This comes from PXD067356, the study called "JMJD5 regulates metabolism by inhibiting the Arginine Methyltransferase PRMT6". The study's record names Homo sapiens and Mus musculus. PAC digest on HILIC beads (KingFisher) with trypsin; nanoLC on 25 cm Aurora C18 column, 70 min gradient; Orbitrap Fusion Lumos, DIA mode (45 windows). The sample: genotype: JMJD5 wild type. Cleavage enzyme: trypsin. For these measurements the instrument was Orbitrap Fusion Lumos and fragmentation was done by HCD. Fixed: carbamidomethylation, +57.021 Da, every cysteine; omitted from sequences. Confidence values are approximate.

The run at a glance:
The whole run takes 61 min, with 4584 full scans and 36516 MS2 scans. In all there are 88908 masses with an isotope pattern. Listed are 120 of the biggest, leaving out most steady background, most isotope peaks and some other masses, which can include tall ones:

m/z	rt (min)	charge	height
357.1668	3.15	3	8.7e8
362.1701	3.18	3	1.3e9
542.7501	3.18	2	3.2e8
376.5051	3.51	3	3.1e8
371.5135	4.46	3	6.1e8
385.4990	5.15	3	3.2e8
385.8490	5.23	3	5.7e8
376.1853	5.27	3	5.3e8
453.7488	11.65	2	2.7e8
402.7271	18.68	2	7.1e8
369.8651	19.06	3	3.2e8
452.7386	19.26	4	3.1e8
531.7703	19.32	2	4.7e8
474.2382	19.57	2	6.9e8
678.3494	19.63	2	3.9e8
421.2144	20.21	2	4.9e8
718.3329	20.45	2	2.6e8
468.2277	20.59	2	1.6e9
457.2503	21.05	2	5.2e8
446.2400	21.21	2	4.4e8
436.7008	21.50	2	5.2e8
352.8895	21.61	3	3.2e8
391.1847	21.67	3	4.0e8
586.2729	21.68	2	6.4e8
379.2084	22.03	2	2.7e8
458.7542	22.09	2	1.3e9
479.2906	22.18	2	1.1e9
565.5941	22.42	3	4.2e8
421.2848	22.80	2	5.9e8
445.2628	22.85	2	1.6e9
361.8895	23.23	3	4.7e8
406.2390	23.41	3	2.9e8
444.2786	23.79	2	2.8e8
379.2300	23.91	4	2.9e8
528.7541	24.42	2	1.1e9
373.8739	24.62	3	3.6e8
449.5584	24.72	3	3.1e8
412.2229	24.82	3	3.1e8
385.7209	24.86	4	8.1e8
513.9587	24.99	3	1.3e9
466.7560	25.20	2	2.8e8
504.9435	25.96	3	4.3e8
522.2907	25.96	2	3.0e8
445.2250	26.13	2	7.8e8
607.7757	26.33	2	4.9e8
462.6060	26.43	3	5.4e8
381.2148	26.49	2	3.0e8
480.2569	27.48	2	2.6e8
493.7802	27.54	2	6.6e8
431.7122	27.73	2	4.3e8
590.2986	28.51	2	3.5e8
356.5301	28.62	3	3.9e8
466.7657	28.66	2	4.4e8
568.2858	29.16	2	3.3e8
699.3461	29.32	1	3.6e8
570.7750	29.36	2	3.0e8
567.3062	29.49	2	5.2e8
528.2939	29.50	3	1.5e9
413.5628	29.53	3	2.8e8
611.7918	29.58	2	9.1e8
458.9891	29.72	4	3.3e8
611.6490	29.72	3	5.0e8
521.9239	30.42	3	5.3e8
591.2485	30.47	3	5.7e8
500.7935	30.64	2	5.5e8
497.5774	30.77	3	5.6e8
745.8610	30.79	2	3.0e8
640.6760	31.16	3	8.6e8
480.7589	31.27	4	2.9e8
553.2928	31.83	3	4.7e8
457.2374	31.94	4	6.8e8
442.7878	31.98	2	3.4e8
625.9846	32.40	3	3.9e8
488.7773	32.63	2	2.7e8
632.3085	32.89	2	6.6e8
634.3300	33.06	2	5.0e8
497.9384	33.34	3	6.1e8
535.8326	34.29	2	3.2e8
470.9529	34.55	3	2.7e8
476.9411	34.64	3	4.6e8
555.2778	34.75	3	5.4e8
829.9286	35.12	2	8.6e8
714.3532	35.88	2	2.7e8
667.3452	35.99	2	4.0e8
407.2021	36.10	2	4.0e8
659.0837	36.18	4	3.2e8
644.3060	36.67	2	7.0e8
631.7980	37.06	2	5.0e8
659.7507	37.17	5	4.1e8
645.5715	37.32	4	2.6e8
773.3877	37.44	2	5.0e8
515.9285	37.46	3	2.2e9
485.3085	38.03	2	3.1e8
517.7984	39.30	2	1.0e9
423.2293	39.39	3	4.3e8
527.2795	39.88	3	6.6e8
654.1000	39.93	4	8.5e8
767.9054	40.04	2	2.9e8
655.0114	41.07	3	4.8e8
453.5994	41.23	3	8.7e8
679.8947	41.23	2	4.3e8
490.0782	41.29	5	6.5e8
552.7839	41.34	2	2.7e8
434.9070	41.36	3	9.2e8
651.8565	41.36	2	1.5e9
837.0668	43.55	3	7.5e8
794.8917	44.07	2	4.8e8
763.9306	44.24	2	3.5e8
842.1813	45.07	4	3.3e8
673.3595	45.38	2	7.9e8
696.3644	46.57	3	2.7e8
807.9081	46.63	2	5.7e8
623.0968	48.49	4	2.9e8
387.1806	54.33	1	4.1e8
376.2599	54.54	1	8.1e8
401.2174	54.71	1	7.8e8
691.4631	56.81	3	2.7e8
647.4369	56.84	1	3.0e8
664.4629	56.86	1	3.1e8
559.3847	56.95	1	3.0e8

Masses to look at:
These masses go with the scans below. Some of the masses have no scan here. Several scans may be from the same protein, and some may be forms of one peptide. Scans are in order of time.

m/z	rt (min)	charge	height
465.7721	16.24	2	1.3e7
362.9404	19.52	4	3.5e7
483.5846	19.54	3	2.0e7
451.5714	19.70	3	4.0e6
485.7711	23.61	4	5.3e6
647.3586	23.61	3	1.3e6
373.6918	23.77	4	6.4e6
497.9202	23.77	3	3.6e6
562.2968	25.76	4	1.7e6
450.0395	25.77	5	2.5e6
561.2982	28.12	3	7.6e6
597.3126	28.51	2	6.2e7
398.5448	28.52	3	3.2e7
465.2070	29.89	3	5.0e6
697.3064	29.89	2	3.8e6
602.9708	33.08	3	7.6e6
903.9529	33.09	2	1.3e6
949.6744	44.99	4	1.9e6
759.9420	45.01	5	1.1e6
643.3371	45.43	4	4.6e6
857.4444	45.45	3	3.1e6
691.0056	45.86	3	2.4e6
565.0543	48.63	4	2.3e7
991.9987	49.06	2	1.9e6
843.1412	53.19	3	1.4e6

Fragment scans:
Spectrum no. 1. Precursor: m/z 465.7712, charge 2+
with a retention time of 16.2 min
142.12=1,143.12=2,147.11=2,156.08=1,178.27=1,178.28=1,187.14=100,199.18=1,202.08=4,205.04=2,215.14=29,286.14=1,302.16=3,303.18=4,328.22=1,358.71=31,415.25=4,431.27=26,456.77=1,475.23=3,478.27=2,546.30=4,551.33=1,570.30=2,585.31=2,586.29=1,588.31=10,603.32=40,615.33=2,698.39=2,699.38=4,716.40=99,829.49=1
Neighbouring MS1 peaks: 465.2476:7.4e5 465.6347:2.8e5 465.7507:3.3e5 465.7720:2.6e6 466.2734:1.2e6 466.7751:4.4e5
What it could be:
1. TILGDQRK (confident)
Protein: Disks large-associated protein 5 (DLGAP5, Q15398)
Annotated peaks: y1+ at 147.11; a2+ at 187.14; b2+ at 215.14; internal LGD at 286.14; y5++ at 302.16; b3+ at 328.22; y6++ at 358.71; y7++ at 415.25; y3+ at 431.27; parent-H2O++ at 456.77; y4+ at 546.30; y5-H2O+ at 585.31; y5-NH3+ at 586.29; y5+ at 603.32; y6-H2O+ at 698.39; y6-NH3+ at 699.38; y6+ at 716.40; y7+ at 829.49

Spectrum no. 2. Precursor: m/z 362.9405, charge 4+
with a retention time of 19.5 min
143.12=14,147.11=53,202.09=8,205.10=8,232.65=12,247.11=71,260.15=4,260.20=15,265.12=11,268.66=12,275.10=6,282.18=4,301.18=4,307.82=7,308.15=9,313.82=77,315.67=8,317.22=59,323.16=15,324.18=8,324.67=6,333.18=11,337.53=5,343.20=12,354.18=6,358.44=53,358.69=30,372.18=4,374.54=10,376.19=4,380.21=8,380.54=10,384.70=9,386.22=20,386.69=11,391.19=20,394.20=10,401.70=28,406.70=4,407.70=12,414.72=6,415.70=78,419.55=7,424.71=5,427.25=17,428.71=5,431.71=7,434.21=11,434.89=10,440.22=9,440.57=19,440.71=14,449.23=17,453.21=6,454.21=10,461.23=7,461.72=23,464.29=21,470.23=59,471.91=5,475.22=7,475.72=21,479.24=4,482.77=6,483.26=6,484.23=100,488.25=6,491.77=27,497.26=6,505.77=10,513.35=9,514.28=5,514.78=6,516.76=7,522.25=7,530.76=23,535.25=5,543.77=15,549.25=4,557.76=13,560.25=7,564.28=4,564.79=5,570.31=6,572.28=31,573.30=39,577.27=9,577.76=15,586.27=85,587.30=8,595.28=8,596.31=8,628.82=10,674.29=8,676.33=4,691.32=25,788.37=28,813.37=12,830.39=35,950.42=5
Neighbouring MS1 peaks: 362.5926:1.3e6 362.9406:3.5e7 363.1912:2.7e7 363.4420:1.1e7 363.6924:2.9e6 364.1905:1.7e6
What it could be:
1. EYERNRHFGLK (confident)
Protein: Disks large-associated protein 5 (DLGAP5, Q15398)
Annotated peaks: y1+ at 147.11; internal FG at 205.10; y4++ at 232.65; y2+ at 260.20; a2+ at 265.12; b2-H2O+ at 275.10; y5++ at 301.18; y3+ at 317.22; y8+++ at 343.20; parent-H2O++++ at 358.44; parent-H2O++++ isotope at 358.69; y9+++ at 386.22; b6-H2O++ at 415.70; b6++ at 424.71; b10+++ at 434.89; y10+++ at 440.57; y4+ at 464.29; b7-H2O++ at 484.23; b8-H2O++ at 557.76; b4-H2O+ at 560.25; y9-NH3++ at 570.31; b9-H2O++ at 586.27; b9++ at 595.28; b5-H2O+ at 674.29; b6-H2O+ at 830.39

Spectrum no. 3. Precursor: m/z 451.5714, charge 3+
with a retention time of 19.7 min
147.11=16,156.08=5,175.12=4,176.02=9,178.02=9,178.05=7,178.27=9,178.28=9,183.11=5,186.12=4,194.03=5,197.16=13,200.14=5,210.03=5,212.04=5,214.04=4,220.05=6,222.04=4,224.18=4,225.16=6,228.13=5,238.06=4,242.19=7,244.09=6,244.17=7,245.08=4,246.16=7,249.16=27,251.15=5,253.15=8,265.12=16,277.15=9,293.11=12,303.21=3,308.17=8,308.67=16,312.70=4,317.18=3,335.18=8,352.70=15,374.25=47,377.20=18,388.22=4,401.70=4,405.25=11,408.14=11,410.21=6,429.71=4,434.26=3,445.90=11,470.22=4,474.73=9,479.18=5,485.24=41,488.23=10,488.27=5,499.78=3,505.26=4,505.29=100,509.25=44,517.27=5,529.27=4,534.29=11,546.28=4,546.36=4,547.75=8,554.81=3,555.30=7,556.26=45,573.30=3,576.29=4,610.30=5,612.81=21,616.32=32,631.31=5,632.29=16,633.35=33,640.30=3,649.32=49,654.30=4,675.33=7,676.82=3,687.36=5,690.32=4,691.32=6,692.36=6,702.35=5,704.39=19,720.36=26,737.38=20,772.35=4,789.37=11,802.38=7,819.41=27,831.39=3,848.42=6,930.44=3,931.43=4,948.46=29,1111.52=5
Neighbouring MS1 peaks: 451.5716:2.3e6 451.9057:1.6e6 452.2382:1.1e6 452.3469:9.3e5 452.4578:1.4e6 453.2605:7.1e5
What it could be:
1. KLYEDAQMARK (confident)
Protein: Rap guanine nucleotide exchange factor 6 (RAPGEF6, Q8TEU7) (or a close relative)
Annotated peaks: y1+ at 147.11; b2-H2O+ at 224.18; b2-NH3+ at 225.16; b2+ at 242.19; internal ED at 245.08; internal LY-CO at 249.16; y4++ at 253.15; internal YE-CO at 265.12; internal LY at 277.15; internal YE at 293.11; y2+ at 303.21; y5-NH3++ at 308.67; y5++ at 317.18; y6++ at 352.70; y3+ at 374.25; b3-NH3+ at 388.22; y7-NH3++ at 401.70; b3+ at 405.25; internal YED at 408.14; y7++ at 410.21; parent-NH3+++ at 445.90; y8++ at 474.73; internal YEDA at 479.18; y4-NH3+ at 488.27; y4+ at 505.29; b4-NH3+ at 517.27; b4+ at 534.29; y9-NH3++ at 547.75; y9++ at 556.26; y10++ at 612.81; y5-NH3+ at 616.32; b5-H2O+ at 631.31; b5-NH3+ at 632.29; y5+ at 633.35; b5+ at 649.32; y6-NH3+ at 687.36; a6+ at 692.36; b6-H2O+ at 702.35; y6+ at 704.39; b6+ at 720.36; y7-NH3+ at 802.38; y7+ at 819.41; b7-NH3+ at 831.39; b7+ at 848.42; y8-H2O+ at 930.44; y8-NH3+ at 931.43; y8+ at 948.46; y9+ at 1111.52

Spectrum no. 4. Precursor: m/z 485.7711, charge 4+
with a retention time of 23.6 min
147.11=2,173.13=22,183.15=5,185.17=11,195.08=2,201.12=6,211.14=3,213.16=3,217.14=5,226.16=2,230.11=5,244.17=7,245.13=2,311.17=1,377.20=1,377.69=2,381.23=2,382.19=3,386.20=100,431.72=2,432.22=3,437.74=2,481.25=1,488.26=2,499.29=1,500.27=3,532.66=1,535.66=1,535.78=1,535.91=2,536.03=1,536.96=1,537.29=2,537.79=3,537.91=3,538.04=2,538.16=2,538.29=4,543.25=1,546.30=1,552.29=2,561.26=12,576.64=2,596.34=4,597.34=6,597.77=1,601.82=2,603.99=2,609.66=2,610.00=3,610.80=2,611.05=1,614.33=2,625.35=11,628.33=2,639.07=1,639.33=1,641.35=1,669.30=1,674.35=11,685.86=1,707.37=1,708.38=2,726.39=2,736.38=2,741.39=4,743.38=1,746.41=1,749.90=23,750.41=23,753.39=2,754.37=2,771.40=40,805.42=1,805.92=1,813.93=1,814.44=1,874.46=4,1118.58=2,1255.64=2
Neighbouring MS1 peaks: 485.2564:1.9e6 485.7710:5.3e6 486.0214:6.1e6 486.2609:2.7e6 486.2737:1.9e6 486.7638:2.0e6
What it could be:
1. IVTQPQRHNLQPFHPK (confident)
Protein: Rap guanine nucleotide exchange factor 6 (RAPGEF6, Q8TEU7)
Annotated peaks: y1+ at 147.11; a2+ at 185.17; b2+ at 213.16; y2-H2O+ at 226.16; y2+ at 244.17; y3+ at 381.23; y12+++ at 500.27; b9++ at 537.79; y14+++ at 576.64; y15+++ at 609.66; y15+++ isotope at 610.00; y5+ at 625.35; y6-NH3+ at 736.38; y12-NH3++ at 741.39; y12++ at 749.90; y12++ isotope at 750.41; y13-NH3++ at 805.42; y13-NH3++ isotope at 805.92; y13++ at 813.93; y13++ isotope at 814.44
Probably co-isolated: SLPLENNGK (2+), giving b2+ at 201.12; y4+ at 432.22; y5+ at 561.26; y6+ at 674.35; y7+ at 771.40

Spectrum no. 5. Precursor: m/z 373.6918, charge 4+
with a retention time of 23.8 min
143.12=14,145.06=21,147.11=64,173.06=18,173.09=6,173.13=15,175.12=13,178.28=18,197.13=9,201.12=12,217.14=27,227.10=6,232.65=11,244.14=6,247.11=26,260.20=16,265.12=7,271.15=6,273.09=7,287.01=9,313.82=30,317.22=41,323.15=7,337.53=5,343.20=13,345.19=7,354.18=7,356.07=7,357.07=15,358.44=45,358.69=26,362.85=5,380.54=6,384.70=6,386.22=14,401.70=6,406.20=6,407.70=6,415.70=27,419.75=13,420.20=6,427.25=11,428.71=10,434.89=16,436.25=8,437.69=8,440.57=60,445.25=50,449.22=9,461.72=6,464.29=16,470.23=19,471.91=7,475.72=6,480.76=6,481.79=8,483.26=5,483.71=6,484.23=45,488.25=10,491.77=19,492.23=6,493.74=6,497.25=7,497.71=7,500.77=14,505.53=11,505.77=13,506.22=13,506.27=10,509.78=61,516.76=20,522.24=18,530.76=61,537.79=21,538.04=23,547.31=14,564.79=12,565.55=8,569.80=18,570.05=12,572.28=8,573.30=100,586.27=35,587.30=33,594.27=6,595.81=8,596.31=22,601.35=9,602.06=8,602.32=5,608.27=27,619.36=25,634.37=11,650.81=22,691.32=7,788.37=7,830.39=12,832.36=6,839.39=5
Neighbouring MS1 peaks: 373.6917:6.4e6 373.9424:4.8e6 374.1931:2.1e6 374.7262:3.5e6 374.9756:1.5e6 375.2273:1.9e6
Against scan 2, this peptide measures about 43.01 Da heavier. Shared peaks include scan 2's y1+, y2+, y3+, y4+, y4++, y8+++, y9+++ and y10+++.
What it could be:
1. [+43.0058]-EYERNRHFGLK (fairly confident)
Protein: Disks large-associated protein 5 (DLGAP5, Q15398)
Annotated peaks: a1+ at 145.06; y1+ at 147.11; b1+ at 173.06; y5+++ at 201.12; y4++ at 232.65; y2+ at 260.20; y3+ at 317.22; y8+++ at 343.20; y9+++ at 386.22; y7++ at 436.25; b6-NH3++ at 437.69; y10+++ at 440.57; y4+ at 464.29; b7-NH3++ at 506.22; y5+ at 601.35; b9-NH3++ at 608.27

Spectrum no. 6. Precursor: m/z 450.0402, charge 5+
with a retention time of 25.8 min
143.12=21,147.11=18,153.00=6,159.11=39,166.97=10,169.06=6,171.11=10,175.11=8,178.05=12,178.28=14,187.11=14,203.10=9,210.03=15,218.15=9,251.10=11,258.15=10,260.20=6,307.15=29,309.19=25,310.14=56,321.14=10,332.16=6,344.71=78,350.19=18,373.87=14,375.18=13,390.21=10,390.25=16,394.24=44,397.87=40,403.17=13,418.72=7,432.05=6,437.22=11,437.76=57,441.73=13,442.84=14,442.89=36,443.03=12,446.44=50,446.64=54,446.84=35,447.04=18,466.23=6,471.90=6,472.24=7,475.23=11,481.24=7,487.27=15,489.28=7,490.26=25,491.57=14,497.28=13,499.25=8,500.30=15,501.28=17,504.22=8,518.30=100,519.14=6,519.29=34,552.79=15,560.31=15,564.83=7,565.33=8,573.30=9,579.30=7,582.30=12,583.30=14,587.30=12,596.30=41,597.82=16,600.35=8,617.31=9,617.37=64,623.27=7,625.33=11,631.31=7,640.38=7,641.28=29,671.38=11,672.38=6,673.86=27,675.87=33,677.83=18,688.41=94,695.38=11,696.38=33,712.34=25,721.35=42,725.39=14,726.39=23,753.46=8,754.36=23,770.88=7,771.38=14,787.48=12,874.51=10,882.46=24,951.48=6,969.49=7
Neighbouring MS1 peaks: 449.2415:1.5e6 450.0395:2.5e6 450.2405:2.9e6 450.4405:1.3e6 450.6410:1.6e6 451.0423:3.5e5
What it could be:
1. EGPHTHLKPPDYSVAVQRSK (confident)
Protein: Rap guanine nucleotide exchange factor 6 (RAPGEF6, Q8TEU7)
Annotated peaks: internal VA-CO at 143.12; y1+ at 147.11; internal SV-CO at 159.11; b2-H2O+ at 169.06; internal VA at 171.11; internal SV at 187.11; internal YS at 251.10; internal SVA at 258.15; y5++ at 309.19; internal PPD at 310.14; b6-H2O++ at 321.14; y6++ at 344.71; y3+ at 390.25; y7++ at 394.24; b4-H2O+ at 403.17; y8++ at 437.76; b8-H2O++ at 441.73; parent-H2O^5 at 446.44; parent-NH3^5 at 446.64; parent-NH3^5 isotope at 446.84; parent-NH3^5 2nd isotope at 447.04; b9-H2O++ at 490.26; y4-H2O+ at 500.30; y4-NH3+ at 501.28; b5-H2O+ at 504.22; y4+ at 518.30; y9++ at 519.29; b11-H2O++ at 596.30; y5-NH3+ at 600.35; y5+ at 617.37; y11++ at 625.33; b6-H2O+ at 641.28; y6-NH3+ at 671.38; y12++ at 673.86; b12-H2O++ at 677.83; y6+ at 688.41; b13-H2O++ at 721.35; b7-H2O+ at 754.36; b14-H2O++ at 770.88; y7+ at 787.48; y8+ at 874.51; b8-H2O+ at 882.46

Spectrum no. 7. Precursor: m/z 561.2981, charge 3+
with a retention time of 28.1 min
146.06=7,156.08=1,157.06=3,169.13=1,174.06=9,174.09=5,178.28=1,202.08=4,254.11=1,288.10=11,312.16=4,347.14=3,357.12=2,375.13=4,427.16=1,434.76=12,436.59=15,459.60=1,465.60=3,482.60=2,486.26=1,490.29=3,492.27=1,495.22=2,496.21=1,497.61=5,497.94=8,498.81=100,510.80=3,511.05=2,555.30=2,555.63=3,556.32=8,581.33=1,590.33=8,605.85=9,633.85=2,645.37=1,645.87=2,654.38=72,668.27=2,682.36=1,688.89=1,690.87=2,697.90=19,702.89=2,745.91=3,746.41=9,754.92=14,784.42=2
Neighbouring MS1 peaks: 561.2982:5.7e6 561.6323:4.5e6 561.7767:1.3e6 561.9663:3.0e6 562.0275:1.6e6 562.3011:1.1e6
What it could be:
1. [+42.0106]-MNSPVDPGARQALRK (fairly confident)
Protein: Rap guanine nucleotide exchange factor 6 (RAPGEF6, Q8TEU7)
Annotated peaks: a1+ at 146.06; b1+ at 174.06; internal NS-CO at 174.09; internal NS at 202.08; b2+ at 288.10; internal PVD at 312.16; a3+ at 347.14; b3-H2O+ at 357.12; b3+ at 375.13; y12+++ at 436.59; y13+++ at 465.60; y9-NH3++ at 490.29; y9++ at 498.81; parent-H2O+++ at 555.30; parent-H2O+++ isotope at 555.63; y10++ at 556.32; y11++ at 605.85; y12-H2O++ at 645.37; y12-NH3++ at 645.87; y12++ at 654.38; b6-H2O+ at 668.27; y13-H2O++ at 688.89; y13++ at 697.90; y14-H2O++ at 745.91; y14-NH3++ at 746.41; y14++ at 754.92

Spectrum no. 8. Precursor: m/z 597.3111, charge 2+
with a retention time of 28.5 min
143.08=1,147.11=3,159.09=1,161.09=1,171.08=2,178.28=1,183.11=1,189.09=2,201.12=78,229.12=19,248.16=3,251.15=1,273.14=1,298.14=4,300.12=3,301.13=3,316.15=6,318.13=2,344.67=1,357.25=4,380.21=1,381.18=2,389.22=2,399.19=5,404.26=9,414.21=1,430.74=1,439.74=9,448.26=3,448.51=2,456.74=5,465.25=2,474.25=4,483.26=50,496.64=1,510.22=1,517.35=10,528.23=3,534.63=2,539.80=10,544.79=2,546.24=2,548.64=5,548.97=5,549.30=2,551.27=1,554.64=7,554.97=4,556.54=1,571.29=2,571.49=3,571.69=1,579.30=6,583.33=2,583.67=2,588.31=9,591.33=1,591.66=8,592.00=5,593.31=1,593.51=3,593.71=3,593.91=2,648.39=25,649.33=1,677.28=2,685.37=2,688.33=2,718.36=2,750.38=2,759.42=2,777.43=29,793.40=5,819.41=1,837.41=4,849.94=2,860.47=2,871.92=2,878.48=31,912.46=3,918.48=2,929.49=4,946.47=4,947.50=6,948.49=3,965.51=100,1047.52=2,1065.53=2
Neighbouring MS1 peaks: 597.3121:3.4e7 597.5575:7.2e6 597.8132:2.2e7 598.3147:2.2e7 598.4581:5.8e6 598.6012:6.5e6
What it could be:
1. DISTEMIRTK (confident)
Protein: Disks large-associated protein 5 (DLGAP5, Q15398)
Annotated peaks: y1+ at 147.11; internal ST-CO at 161.09; internal ST-H2O at 171.08; internal ST at 189.09; a2+ at 201.12; b2+ at 229.12; y2+ at 248.16; b3-H2O+ at 298.14; internal STE-H2O at 300.12; b3+ at 316.15; internal STE at 318.13; y6-H2O++ at 380.21; y6++ at 389.22; b4-H2O+ at 399.19; y3+ at 404.26; y7-H2O++ at 430.74; y7++ at 439.74; y8-H2O++ at 474.25; y8++ at 483.26; y4+ at 517.35; b5-H2O+ at 528.23; y9++ at 539.80; b5+ at 546.24; parent-H2O++ at 588.31; y5+ at 648.39; b6+ at 677.28; y6-H2O+ at 759.42; y6+ at 777.43; y7-H2O+ at 860.47; y7+ at 878.48; a8+ at 918.48; b8+ at 946.47; y8-H2O+ at 947.50; y8-NH3+ at 948.49; y8+ at 965.51; b9+ at 1047.52
Probably co-isolated: YHIHHISEPTRQENWTPLK (4+), giving b2+ at 301.13; y3+ at 357.25; b3+ at 414.21; b4+ at 551.27; b5+ at 688.33

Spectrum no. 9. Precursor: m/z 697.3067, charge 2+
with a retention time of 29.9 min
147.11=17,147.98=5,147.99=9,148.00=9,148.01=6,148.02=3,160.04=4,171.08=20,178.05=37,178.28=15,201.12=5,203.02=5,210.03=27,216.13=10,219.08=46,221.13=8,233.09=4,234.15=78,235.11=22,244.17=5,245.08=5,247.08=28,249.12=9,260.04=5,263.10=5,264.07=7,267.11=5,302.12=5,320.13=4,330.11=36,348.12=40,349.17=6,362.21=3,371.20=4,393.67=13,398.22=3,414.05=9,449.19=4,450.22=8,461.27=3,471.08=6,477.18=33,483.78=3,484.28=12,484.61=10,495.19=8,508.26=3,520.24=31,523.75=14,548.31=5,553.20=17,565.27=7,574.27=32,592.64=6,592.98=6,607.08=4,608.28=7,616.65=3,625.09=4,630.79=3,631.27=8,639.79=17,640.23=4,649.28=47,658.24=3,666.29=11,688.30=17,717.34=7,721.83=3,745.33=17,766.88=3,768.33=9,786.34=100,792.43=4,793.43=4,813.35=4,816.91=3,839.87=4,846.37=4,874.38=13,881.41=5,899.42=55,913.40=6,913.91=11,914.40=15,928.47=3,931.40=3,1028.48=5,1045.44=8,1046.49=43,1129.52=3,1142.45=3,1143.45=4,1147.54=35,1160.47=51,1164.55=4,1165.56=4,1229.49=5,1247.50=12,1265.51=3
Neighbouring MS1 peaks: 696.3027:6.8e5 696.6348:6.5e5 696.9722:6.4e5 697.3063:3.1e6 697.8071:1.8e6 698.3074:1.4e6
What it could be:
1. DMTFLHEGNDSK (confident)
Protein: Rap guanine nucleotide exchange factor 6 (RAPGEF6, Q8TEU7)
Annotated peaks: y1+ at 147.11; y2-H2O+ at 216.13; a2+ at 219.08; internal TF-CO at 221.13; internal MT at 233.09; y2+ at 234.15; b2+ at 247.08; internal TF at 249.12; internal HE at 267.11; a3+ at 320.13; b3-H2O+ at 330.11; b3+ at 348.12; y3+ at 349.17; y7++ at 393.67; internal FLH at 398.22; y8++ at 450.22; b4-H2O+ at 477.18; b4+ at 495.19; y5+ at 520.24; y9++ at 523.75; y10-H2O++ at 565.27; y10++ at 574.27; b5+ at 608.28; y11-H2O++ at 630.79; y6-H2O+ at 631.27; y11++ at 639.79; y6+ at 649.28; parent-H2O++ at 688.30; a6+ at 717.34; b6+ at 745.33; y7-H2O+ at 768.33; y7+ at 786.34; b7+ at 874.38; y8-H2O+ at 881.41; y8+ at 899.42; b8+ at 931.40; y9-H2O+ at 1028.48; b9+ at 1045.44; y9+ at 1046.49; y10-H2O+ at 1129.52; b10-NH3+ at 1143.45; y10+ at 1147.54; b10+ at 1160.47; b11-H2O+ at 1229.49; b11+ at 1247.50
Probably co-isolated: EVDEQMLSVQSK (2+), giving y3+ at 362.21; y4+ at 461.27; y5+ at 548.31; y7+ at 792.43; y10+ at 1164.55

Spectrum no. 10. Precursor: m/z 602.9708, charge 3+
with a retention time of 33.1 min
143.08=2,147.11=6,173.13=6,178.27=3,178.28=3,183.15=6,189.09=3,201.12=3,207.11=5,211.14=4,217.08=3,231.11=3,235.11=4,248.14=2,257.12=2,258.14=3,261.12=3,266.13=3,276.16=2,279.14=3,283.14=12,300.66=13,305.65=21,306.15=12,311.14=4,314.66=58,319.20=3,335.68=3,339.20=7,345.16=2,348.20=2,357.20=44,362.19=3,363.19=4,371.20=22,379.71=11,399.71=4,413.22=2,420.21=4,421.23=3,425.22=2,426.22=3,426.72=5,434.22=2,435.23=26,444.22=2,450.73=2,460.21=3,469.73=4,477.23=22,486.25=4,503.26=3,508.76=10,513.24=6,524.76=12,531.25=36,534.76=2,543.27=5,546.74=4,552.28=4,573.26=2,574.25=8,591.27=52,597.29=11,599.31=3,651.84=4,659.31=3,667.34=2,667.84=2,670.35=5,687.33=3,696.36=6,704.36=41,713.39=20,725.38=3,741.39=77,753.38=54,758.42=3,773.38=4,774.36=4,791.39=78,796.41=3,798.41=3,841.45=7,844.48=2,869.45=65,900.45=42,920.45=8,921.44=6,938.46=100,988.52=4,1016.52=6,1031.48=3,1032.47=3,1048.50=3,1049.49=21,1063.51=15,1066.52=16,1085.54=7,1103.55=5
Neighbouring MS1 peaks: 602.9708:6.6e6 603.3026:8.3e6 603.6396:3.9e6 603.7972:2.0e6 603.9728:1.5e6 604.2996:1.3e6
What it could be:
1. ASRESPLQFSLNGGSEK (confident)
Protein: Rap guanine nucleotide exchange factor 6 (RAPGEF6, Q8TEU7)
Annotated peaks: y1+ at 147.11; internal SL-CO at 173.13; internal PL-CO at 183.15; internal ES-CO at 189.09; internal SL at 201.12; internal FS-CO at 207.11; internal PL at 211.14; internal ES at 217.08; internal FS at 235.11; b5-H2O++ at 257.12; y2-H2O+ at 258.14; b5++ at 266.13; y2+ at 276.16; b6-H2O++ at 305.65; b6-NH3++ at 306.15; b6++ at 314.66; internal PLQ at 339.20; b7-H2O++ at 362.19; y3+ at 363.19; b7++ at 371.20; y4+ at 420.21; b8-H2O++ at 426.22; b8-NH3++ at 426.72; b8++ at 435.23; b4+ at 444.22; internal SRES at 460.21; y9++ at 469.73; y5+ at 477.23; a5+ at 503.26; b9++ at 508.76; b5-H2O+ at 513.24; y10-H2O++ at 524.76; b5+ at 531.25; b10-H2O++ at 543.27; b10++ at 552.28; y6-H2O+ at 573.26; y6-NH3+ at 574.25; y6+ at 591.27; y7-NH3+ at 687.33; y7+ at 704.36; a7+ at 713.39; b7+ at 741.39; y8-H2O+ at 773.38; y8-NH3+ at 774.36; y8+ at 791.39; a8+ at 841.45; b8+ at 869.45; y9-H2O+ at 920.45; y9-NH3+ at 921.44; y9+ at 938.46; a9+ at 988.52; b9+ at 1016.52; y10-H2O+ at 1048.50; y10-NH3+ at 1049.49; y10+ at 1066.52; b10-H2O+ at 1085.54; b10+ at 1103.55

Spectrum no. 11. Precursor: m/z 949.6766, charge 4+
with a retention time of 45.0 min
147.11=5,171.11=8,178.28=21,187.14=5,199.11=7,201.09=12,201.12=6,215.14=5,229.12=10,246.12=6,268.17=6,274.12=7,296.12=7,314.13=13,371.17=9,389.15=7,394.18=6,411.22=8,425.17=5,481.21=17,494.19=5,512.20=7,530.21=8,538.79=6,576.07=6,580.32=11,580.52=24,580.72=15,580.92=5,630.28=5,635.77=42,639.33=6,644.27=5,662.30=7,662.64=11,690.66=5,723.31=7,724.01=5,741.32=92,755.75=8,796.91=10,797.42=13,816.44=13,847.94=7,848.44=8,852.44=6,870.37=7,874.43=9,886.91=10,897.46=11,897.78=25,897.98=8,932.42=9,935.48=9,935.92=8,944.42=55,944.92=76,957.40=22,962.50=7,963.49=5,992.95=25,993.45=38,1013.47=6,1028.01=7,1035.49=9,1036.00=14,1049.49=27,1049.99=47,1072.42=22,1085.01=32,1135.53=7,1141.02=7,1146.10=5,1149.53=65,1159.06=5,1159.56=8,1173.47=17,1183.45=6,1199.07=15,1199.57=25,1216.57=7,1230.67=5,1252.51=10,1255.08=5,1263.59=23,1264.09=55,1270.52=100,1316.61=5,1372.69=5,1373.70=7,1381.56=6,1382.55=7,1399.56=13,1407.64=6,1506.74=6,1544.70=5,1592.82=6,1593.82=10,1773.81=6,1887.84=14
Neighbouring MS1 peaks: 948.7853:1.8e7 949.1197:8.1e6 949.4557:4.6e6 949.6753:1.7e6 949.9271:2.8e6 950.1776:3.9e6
What it could be:
1. SWDFLNSYRHTHLDDPIAEVEPTDSEPYSCSK (confident)
Protein: Rap guanine nucleotide exchange factor 6 (RAPGEF6, Q8TEU7)
Annotated peaks: y1+ at 147.11; internal PT-CO at 171.11; internal PT at 199.11; internal AE at 201.09; internal LD-CO at 201.12; internal LD at 229.12; a2+ at 246.12; b2+ at 274.12; internal PTD-H2O at 296.12; internal PTD at 314.13; y6++ at 371.17; b3+ at 389.15; y3+ at 394.18; internal PIAE at 411.22; y4+ at 481.21; internal PTDSE at 530.21; y11++ at 635.77; internal PIAEVE at 639.33; y5+ at 644.27; b16+++ at 662.30; b16+++ isotope at 662.64; y6-H2O+ at 723.31; y6+ at 741.32; y7+ at 870.37; b14++ at 886.91; b15++ at 944.42; b15++ isotope at 944.92; y8+ at 957.40; b16++ at 992.95; b16++ isotope at 993.45; b17++ at 1049.49; b17++ isotope at 1049.99; y9+ at 1072.42; b18++ at 1085.01; b19-NH3++ at 1141.02; b19++ at 1149.53; y10+ at 1173.47; b20++ at 1199.07; b20++ isotope at 1199.57; y11-H2O+ at 1252.51; b21-NH3++ at 1255.08; b21++ at 1263.59; b21++ isotope at 1264.09; y11+ at 1270.52; y12-H2O+ at 1381.56; y12-H2O+ isotope at 1382.55; y12+ at 1399.56; b11+ at 1407.64; b12+ at 1544.70; b15+ at 1887.84

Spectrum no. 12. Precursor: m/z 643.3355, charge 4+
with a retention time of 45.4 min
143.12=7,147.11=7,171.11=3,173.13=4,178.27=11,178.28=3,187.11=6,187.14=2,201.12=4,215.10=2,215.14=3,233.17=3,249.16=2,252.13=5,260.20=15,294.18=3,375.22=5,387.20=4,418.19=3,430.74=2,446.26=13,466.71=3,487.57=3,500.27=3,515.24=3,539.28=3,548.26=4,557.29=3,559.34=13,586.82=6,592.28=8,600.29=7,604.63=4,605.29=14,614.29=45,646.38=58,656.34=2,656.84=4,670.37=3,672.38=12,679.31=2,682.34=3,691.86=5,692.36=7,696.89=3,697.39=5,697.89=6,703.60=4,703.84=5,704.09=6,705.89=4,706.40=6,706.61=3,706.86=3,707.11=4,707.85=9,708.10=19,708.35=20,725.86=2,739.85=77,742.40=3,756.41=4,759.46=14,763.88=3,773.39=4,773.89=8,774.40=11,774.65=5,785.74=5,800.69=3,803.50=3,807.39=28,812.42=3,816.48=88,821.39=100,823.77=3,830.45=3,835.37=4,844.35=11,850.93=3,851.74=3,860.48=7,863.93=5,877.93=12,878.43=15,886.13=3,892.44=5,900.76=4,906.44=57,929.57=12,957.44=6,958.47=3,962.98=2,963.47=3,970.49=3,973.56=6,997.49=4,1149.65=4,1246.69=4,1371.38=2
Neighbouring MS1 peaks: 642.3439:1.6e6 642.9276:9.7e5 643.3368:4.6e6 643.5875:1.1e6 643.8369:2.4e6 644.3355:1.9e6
What it could be:
1. DDRYREPPPTPPGYLGISLADLK (confident)
Protein: Rap guanine nucleotide exchange factor 6 (RAPGEF6, Q8TEU7)
Annotated peaks: internal LG-CO at 143.12; y1+ at 147.11; internal LG at 171.11; internal IS-CO at 173.13; internal IS at 201.12; internal PPG at 252.13; y2+ at 260.20; y3+ at 375.22; b6++ at 418.19; y4+ at 446.26; b7++ at 466.71; b8++ at 515.24; y5+ at 559.34; b16+++ at 604.63; b10-H2O++ at 605.29; b10++ at 614.29; y6+ at 646.38; y13++ at 672.38; b13++ at 739.85; y7+ at 759.46; y8+ at 816.48; b14++ at 821.39; b6+ at 835.37; b15++ at 877.93; b15++ isotope at 878.43; b16++ at 906.44; y9+ at 929.57; b17++ at 962.98; b17++ isotope at 963.47; b18-H2O++ at 997.49; y11+ at 1149.65; y12+ at 1246.69

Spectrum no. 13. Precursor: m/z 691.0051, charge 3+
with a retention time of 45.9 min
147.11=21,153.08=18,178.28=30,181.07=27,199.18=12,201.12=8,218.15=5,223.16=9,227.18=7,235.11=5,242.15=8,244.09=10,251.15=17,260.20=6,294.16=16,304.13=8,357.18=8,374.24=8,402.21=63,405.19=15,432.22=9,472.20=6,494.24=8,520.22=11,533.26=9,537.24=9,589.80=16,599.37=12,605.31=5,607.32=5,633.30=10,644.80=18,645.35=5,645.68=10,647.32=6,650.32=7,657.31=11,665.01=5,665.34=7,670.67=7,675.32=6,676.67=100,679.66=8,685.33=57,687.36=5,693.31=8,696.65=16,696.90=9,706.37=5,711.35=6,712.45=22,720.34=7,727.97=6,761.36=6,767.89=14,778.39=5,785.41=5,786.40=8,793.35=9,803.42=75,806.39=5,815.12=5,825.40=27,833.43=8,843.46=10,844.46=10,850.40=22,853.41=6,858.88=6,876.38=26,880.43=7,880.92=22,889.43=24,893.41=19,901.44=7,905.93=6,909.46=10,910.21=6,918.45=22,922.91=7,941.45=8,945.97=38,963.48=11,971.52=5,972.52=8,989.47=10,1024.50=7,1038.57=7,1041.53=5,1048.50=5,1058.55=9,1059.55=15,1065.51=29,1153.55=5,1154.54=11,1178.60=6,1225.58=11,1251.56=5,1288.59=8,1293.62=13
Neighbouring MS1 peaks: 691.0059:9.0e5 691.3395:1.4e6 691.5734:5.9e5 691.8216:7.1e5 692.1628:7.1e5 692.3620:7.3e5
What it could be:
1. [+43.0058]-HLQDLQDIFDPSRNMAK (tentative)
2. [+43.0058]-HLQDLQDLFDPSRNMAK (doubtful)
I/L variants: identical fragment masses.
Protein: Rap guanine nucleotide exchange factor 6 (RAPGEF6, Q8TEU7)
Annotated peaks (best match): y1+ at 147.11; a1+ at 153.08; b1+ at 181.07; y2-NH3+ at 201.12; y2+ at 218.15; internal LQ at 242.15; internal QD at 244.09; b2+ at 294.16; internal LQD at 357.18; y7++ at 402.21; b3-NH3+ at 405.19; internal DLQD at 472.20; b4-NH3+ at 520.22; y9++ at 533.26; b4+ at 537.24; y10++ at 589.80; b5-NH3+ at 633.30; y11++ at 647.32; b5+ at 650.32; internal PSRNMA at 657.31; parent-NH3+++ at 685.33; y6+ at 706.37; y12++ at 711.35; b6-NH3+ at 761.36; y13++ at 767.89; b6+ at 778.39; y7-H2O+ at 785.41; y7-NH3+ at 786.40; y7+ at 803.42; y14++ at 825.40; b14-NH3++ at 853.41; b7-NH3+ at 876.38; y15-H2O++ at 880.43; y15-NH3++ at 880.92; y15++ at 889.43; b7+ at 893.41; y8+ at 918.45; y16++ at 945.97; b8-NH3+ at 989.47; y9+ at 1065.51; y10+ at 1178.60; b10-NH3+ at 1251.56; y11+ at 1293.62

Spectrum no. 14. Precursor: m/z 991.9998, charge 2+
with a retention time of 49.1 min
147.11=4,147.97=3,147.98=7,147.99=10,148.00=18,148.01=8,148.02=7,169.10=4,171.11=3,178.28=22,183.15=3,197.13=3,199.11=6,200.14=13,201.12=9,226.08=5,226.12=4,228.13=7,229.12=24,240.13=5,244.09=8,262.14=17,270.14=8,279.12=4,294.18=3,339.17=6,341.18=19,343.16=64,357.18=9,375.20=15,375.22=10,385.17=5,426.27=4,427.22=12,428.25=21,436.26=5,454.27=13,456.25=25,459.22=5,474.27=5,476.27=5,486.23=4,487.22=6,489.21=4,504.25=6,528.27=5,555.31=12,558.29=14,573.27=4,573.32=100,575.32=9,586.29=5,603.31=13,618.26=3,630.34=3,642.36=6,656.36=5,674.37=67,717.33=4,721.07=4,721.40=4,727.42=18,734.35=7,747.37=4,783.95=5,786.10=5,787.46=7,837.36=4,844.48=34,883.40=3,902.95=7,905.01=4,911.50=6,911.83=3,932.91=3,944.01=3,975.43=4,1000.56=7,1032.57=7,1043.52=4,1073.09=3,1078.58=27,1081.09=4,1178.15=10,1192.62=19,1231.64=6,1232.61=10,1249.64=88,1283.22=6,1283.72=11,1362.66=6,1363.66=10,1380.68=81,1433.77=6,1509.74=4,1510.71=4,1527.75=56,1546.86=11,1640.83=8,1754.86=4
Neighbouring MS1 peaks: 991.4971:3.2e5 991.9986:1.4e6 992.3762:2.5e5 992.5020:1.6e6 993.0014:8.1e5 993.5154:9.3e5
What it could be:
1. VENLFMGNSFGITPTLDK (confident)
Protein: Rap guanine nucleotide exchange factor 6 (RAPGEF6, Q8TEU7)
Annotated peaks: y1+ at 147.11; internal GI at 171.11; internal TP at 199.11; internal NL-CO at 200.14; a2+ at 201.12; internal EN-H2O at 226.08; internal NL at 228.13; b2+ at 229.12; internal EN at 244.09; y2+ at 262.14; internal FM at 279.12; internal ENL-H2O at 339.17; b3+ at 343.16; internal ENL at 357.18; internal NLF at 375.20; y3+ at 375.22; internal PTLD at 427.22; a4+ at 428.25; b4+ at 456.25; y4+ at 476.27; internal ENLF at 504.25; y5-H2O+ at 555.31; y5+ at 573.32; a5+ at 575.32; b5-NH3+ at 586.29; b5+ at 603.31; y6-H2O+ at 656.36; y6+ at 674.37; b6-NH3+ at 717.33; b6+ at 734.35; y7+ at 787.46; y8+ at 844.48; b9-NH3+ at 975.43; y10+ at 1078.58; y11+ at 1192.62; y12-H2O+ at 1231.64; y12-NH3+ at 1232.61; y12+ at 1249.64; y13-H2O+ at 1362.66; y13-NH3+ at 1363.66; y13+ at 1380.68; y14-H2O+ at 1509.74; y14+ at 1527.75; y15+ at 1640.83; y16+ at 1754.86

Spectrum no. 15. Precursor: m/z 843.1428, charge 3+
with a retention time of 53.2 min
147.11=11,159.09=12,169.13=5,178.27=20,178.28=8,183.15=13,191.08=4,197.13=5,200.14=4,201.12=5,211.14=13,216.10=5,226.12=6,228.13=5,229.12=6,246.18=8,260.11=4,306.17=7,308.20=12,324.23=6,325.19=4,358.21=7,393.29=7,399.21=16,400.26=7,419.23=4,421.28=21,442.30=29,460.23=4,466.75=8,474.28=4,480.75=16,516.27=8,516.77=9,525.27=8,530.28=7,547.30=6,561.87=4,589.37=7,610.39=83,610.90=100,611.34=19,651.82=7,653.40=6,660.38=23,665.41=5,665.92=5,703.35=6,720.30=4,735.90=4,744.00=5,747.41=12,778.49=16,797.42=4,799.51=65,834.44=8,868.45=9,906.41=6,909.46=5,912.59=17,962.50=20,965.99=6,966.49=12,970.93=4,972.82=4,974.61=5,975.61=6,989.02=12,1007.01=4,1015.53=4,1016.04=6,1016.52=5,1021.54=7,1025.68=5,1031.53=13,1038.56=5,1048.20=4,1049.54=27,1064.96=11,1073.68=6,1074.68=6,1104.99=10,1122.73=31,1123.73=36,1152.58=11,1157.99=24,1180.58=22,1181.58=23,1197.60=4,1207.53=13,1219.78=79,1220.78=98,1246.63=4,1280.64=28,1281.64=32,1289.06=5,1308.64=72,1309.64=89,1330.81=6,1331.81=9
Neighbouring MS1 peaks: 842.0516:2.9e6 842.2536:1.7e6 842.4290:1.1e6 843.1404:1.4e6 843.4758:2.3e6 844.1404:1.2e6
What it could be:
1. YRNILSSQSMQPPIIPLFPVVK (confident)
Protein: Rap guanine nucleotide exchange factor 6 (RAPGEF6, Q8TEU7)
Annotated peaks: y1+ at 147.11; y2+ at 246.18; internal PPI at 308.20; internal PII at 324.23; internal PLF at 358.21; y7++ at 400.26; internal PPII at 421.28; y4+ at 442.30; b9-H2O++ at 516.27; b9-H2O++ isotope at 516.77; b9++ at 525.27; b4+ at 547.30; y10++ at 561.87; y5+ at 589.37; y11++ at 610.39; y11++ isotope at 610.90; internal PLFPVV at 653.40; b5+ at 660.38; b12++ at 703.35; b6+ at 747.41; y7+ at 799.51; b7+ at 834.44; y8+ at 912.59; b8+ at 962.50; a9+ at 1021.54; y9+ at 1025.68; b9-H2O+ at 1031.53; b9+ at 1049.54; y10+ at 1122.73; y10+ isotope at 1123.73; a10+ at 1152.58; b10+ at 1180.58; b10+ isotope at 1181.58; y11+ at 1219.78; y11+ isotope at 1220.78; a11+ at 1280.64; a11+ isotope at 1281.64; b11+ at 1308.64; b11+ isotope at 1309.64; y12-NH3+ at 1330.81; y12-NH3+ isotope at 1331.81

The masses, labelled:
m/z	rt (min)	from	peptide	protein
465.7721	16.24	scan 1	TILGDQRK	DLGAP5
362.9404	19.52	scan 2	EYERNRHFGLK	DLGAP5
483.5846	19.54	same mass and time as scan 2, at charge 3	EYERNRHFGLK	DLGAP5
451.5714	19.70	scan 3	KLYEDAQMARK	RAPGEF6 (or a close relative)
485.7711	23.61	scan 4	IVTQPQRHNLQPFHPK	RAPGEF6
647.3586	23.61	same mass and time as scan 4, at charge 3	IVTQPQRHNLQPFHPK	RAPGEF6
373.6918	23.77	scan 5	[+43.0058]-EYERNRHFGLK	DLGAP5
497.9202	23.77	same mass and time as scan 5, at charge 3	[+43.0058]-EYERNRHFGLK	DLGAP5
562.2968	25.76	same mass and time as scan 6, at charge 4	EGPHTHLKPPDYSVAVQRSK	RAPGEF6
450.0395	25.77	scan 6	EGPHTHLKPPDYSVAVQRSK	RAPGEF6
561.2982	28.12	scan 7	[+42.0106]-MNSPVDPGARQALRK	RAPGEF6
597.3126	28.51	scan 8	DISTEMIRTK	DLGAP5
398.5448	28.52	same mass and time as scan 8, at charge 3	DISTEMIRTK	DLGAP5
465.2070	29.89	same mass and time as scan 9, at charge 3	DMTFLHEGNDSK	RAPGEF6
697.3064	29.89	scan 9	DMTFLHEGNDSK	RAPGEF6
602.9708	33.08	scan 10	ASRESPLQFSLNGGSEK	RAPGEF6
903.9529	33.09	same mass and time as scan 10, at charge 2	ASRESPLQFSLNGGSEK	RAPGEF6
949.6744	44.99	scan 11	SWDFLNSYRHTHLDDPIAEVEPTDSEPYSCSK	RAPGEF6
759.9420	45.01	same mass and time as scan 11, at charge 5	SWDFLNSYRHTHLDDPIAEVEPTDSEPYSCSK	RAPGEF6
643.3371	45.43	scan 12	DDRYREPPPTPPGYLGISLADLK	RAPGEF6
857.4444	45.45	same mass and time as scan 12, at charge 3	DDRYREPPPTPPGYLGISLADLK	RAPGEF6
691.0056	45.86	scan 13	[+43.0058]-HLQDLQDIFDPSRNMAK (I or L uncertain)	RAPGEF6
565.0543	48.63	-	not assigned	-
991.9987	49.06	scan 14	VENLFMGNSFGITPTLDK	RAPGEF6
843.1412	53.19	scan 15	YRNILSSQSMQPPIIPLFPVVK	RAPGEF6

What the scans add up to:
- Scans 1, 2, 5 and 8: 3 peptides of Disks large-associated protein 5 (DLGAP5, Q15398). These scans cover residues 13-22, 38-48 and 84-91 of its 846 residues.
- Scans 3, 4, 6, 7, 9, 10, 11, 12, 13, 14 and 15: 11 peptides of Rap guanine nucleotide exchange factor 6 (RAPGEF6, Q8TEU7). These scans cover residues 1-15, 335-352, 536-552, 979-1017, 1019-1030, 1100-1110, 1384-1415, 1498-1540 and 1566-1581 of its 1601 residues. 1 of the peptides could also come from a close relative.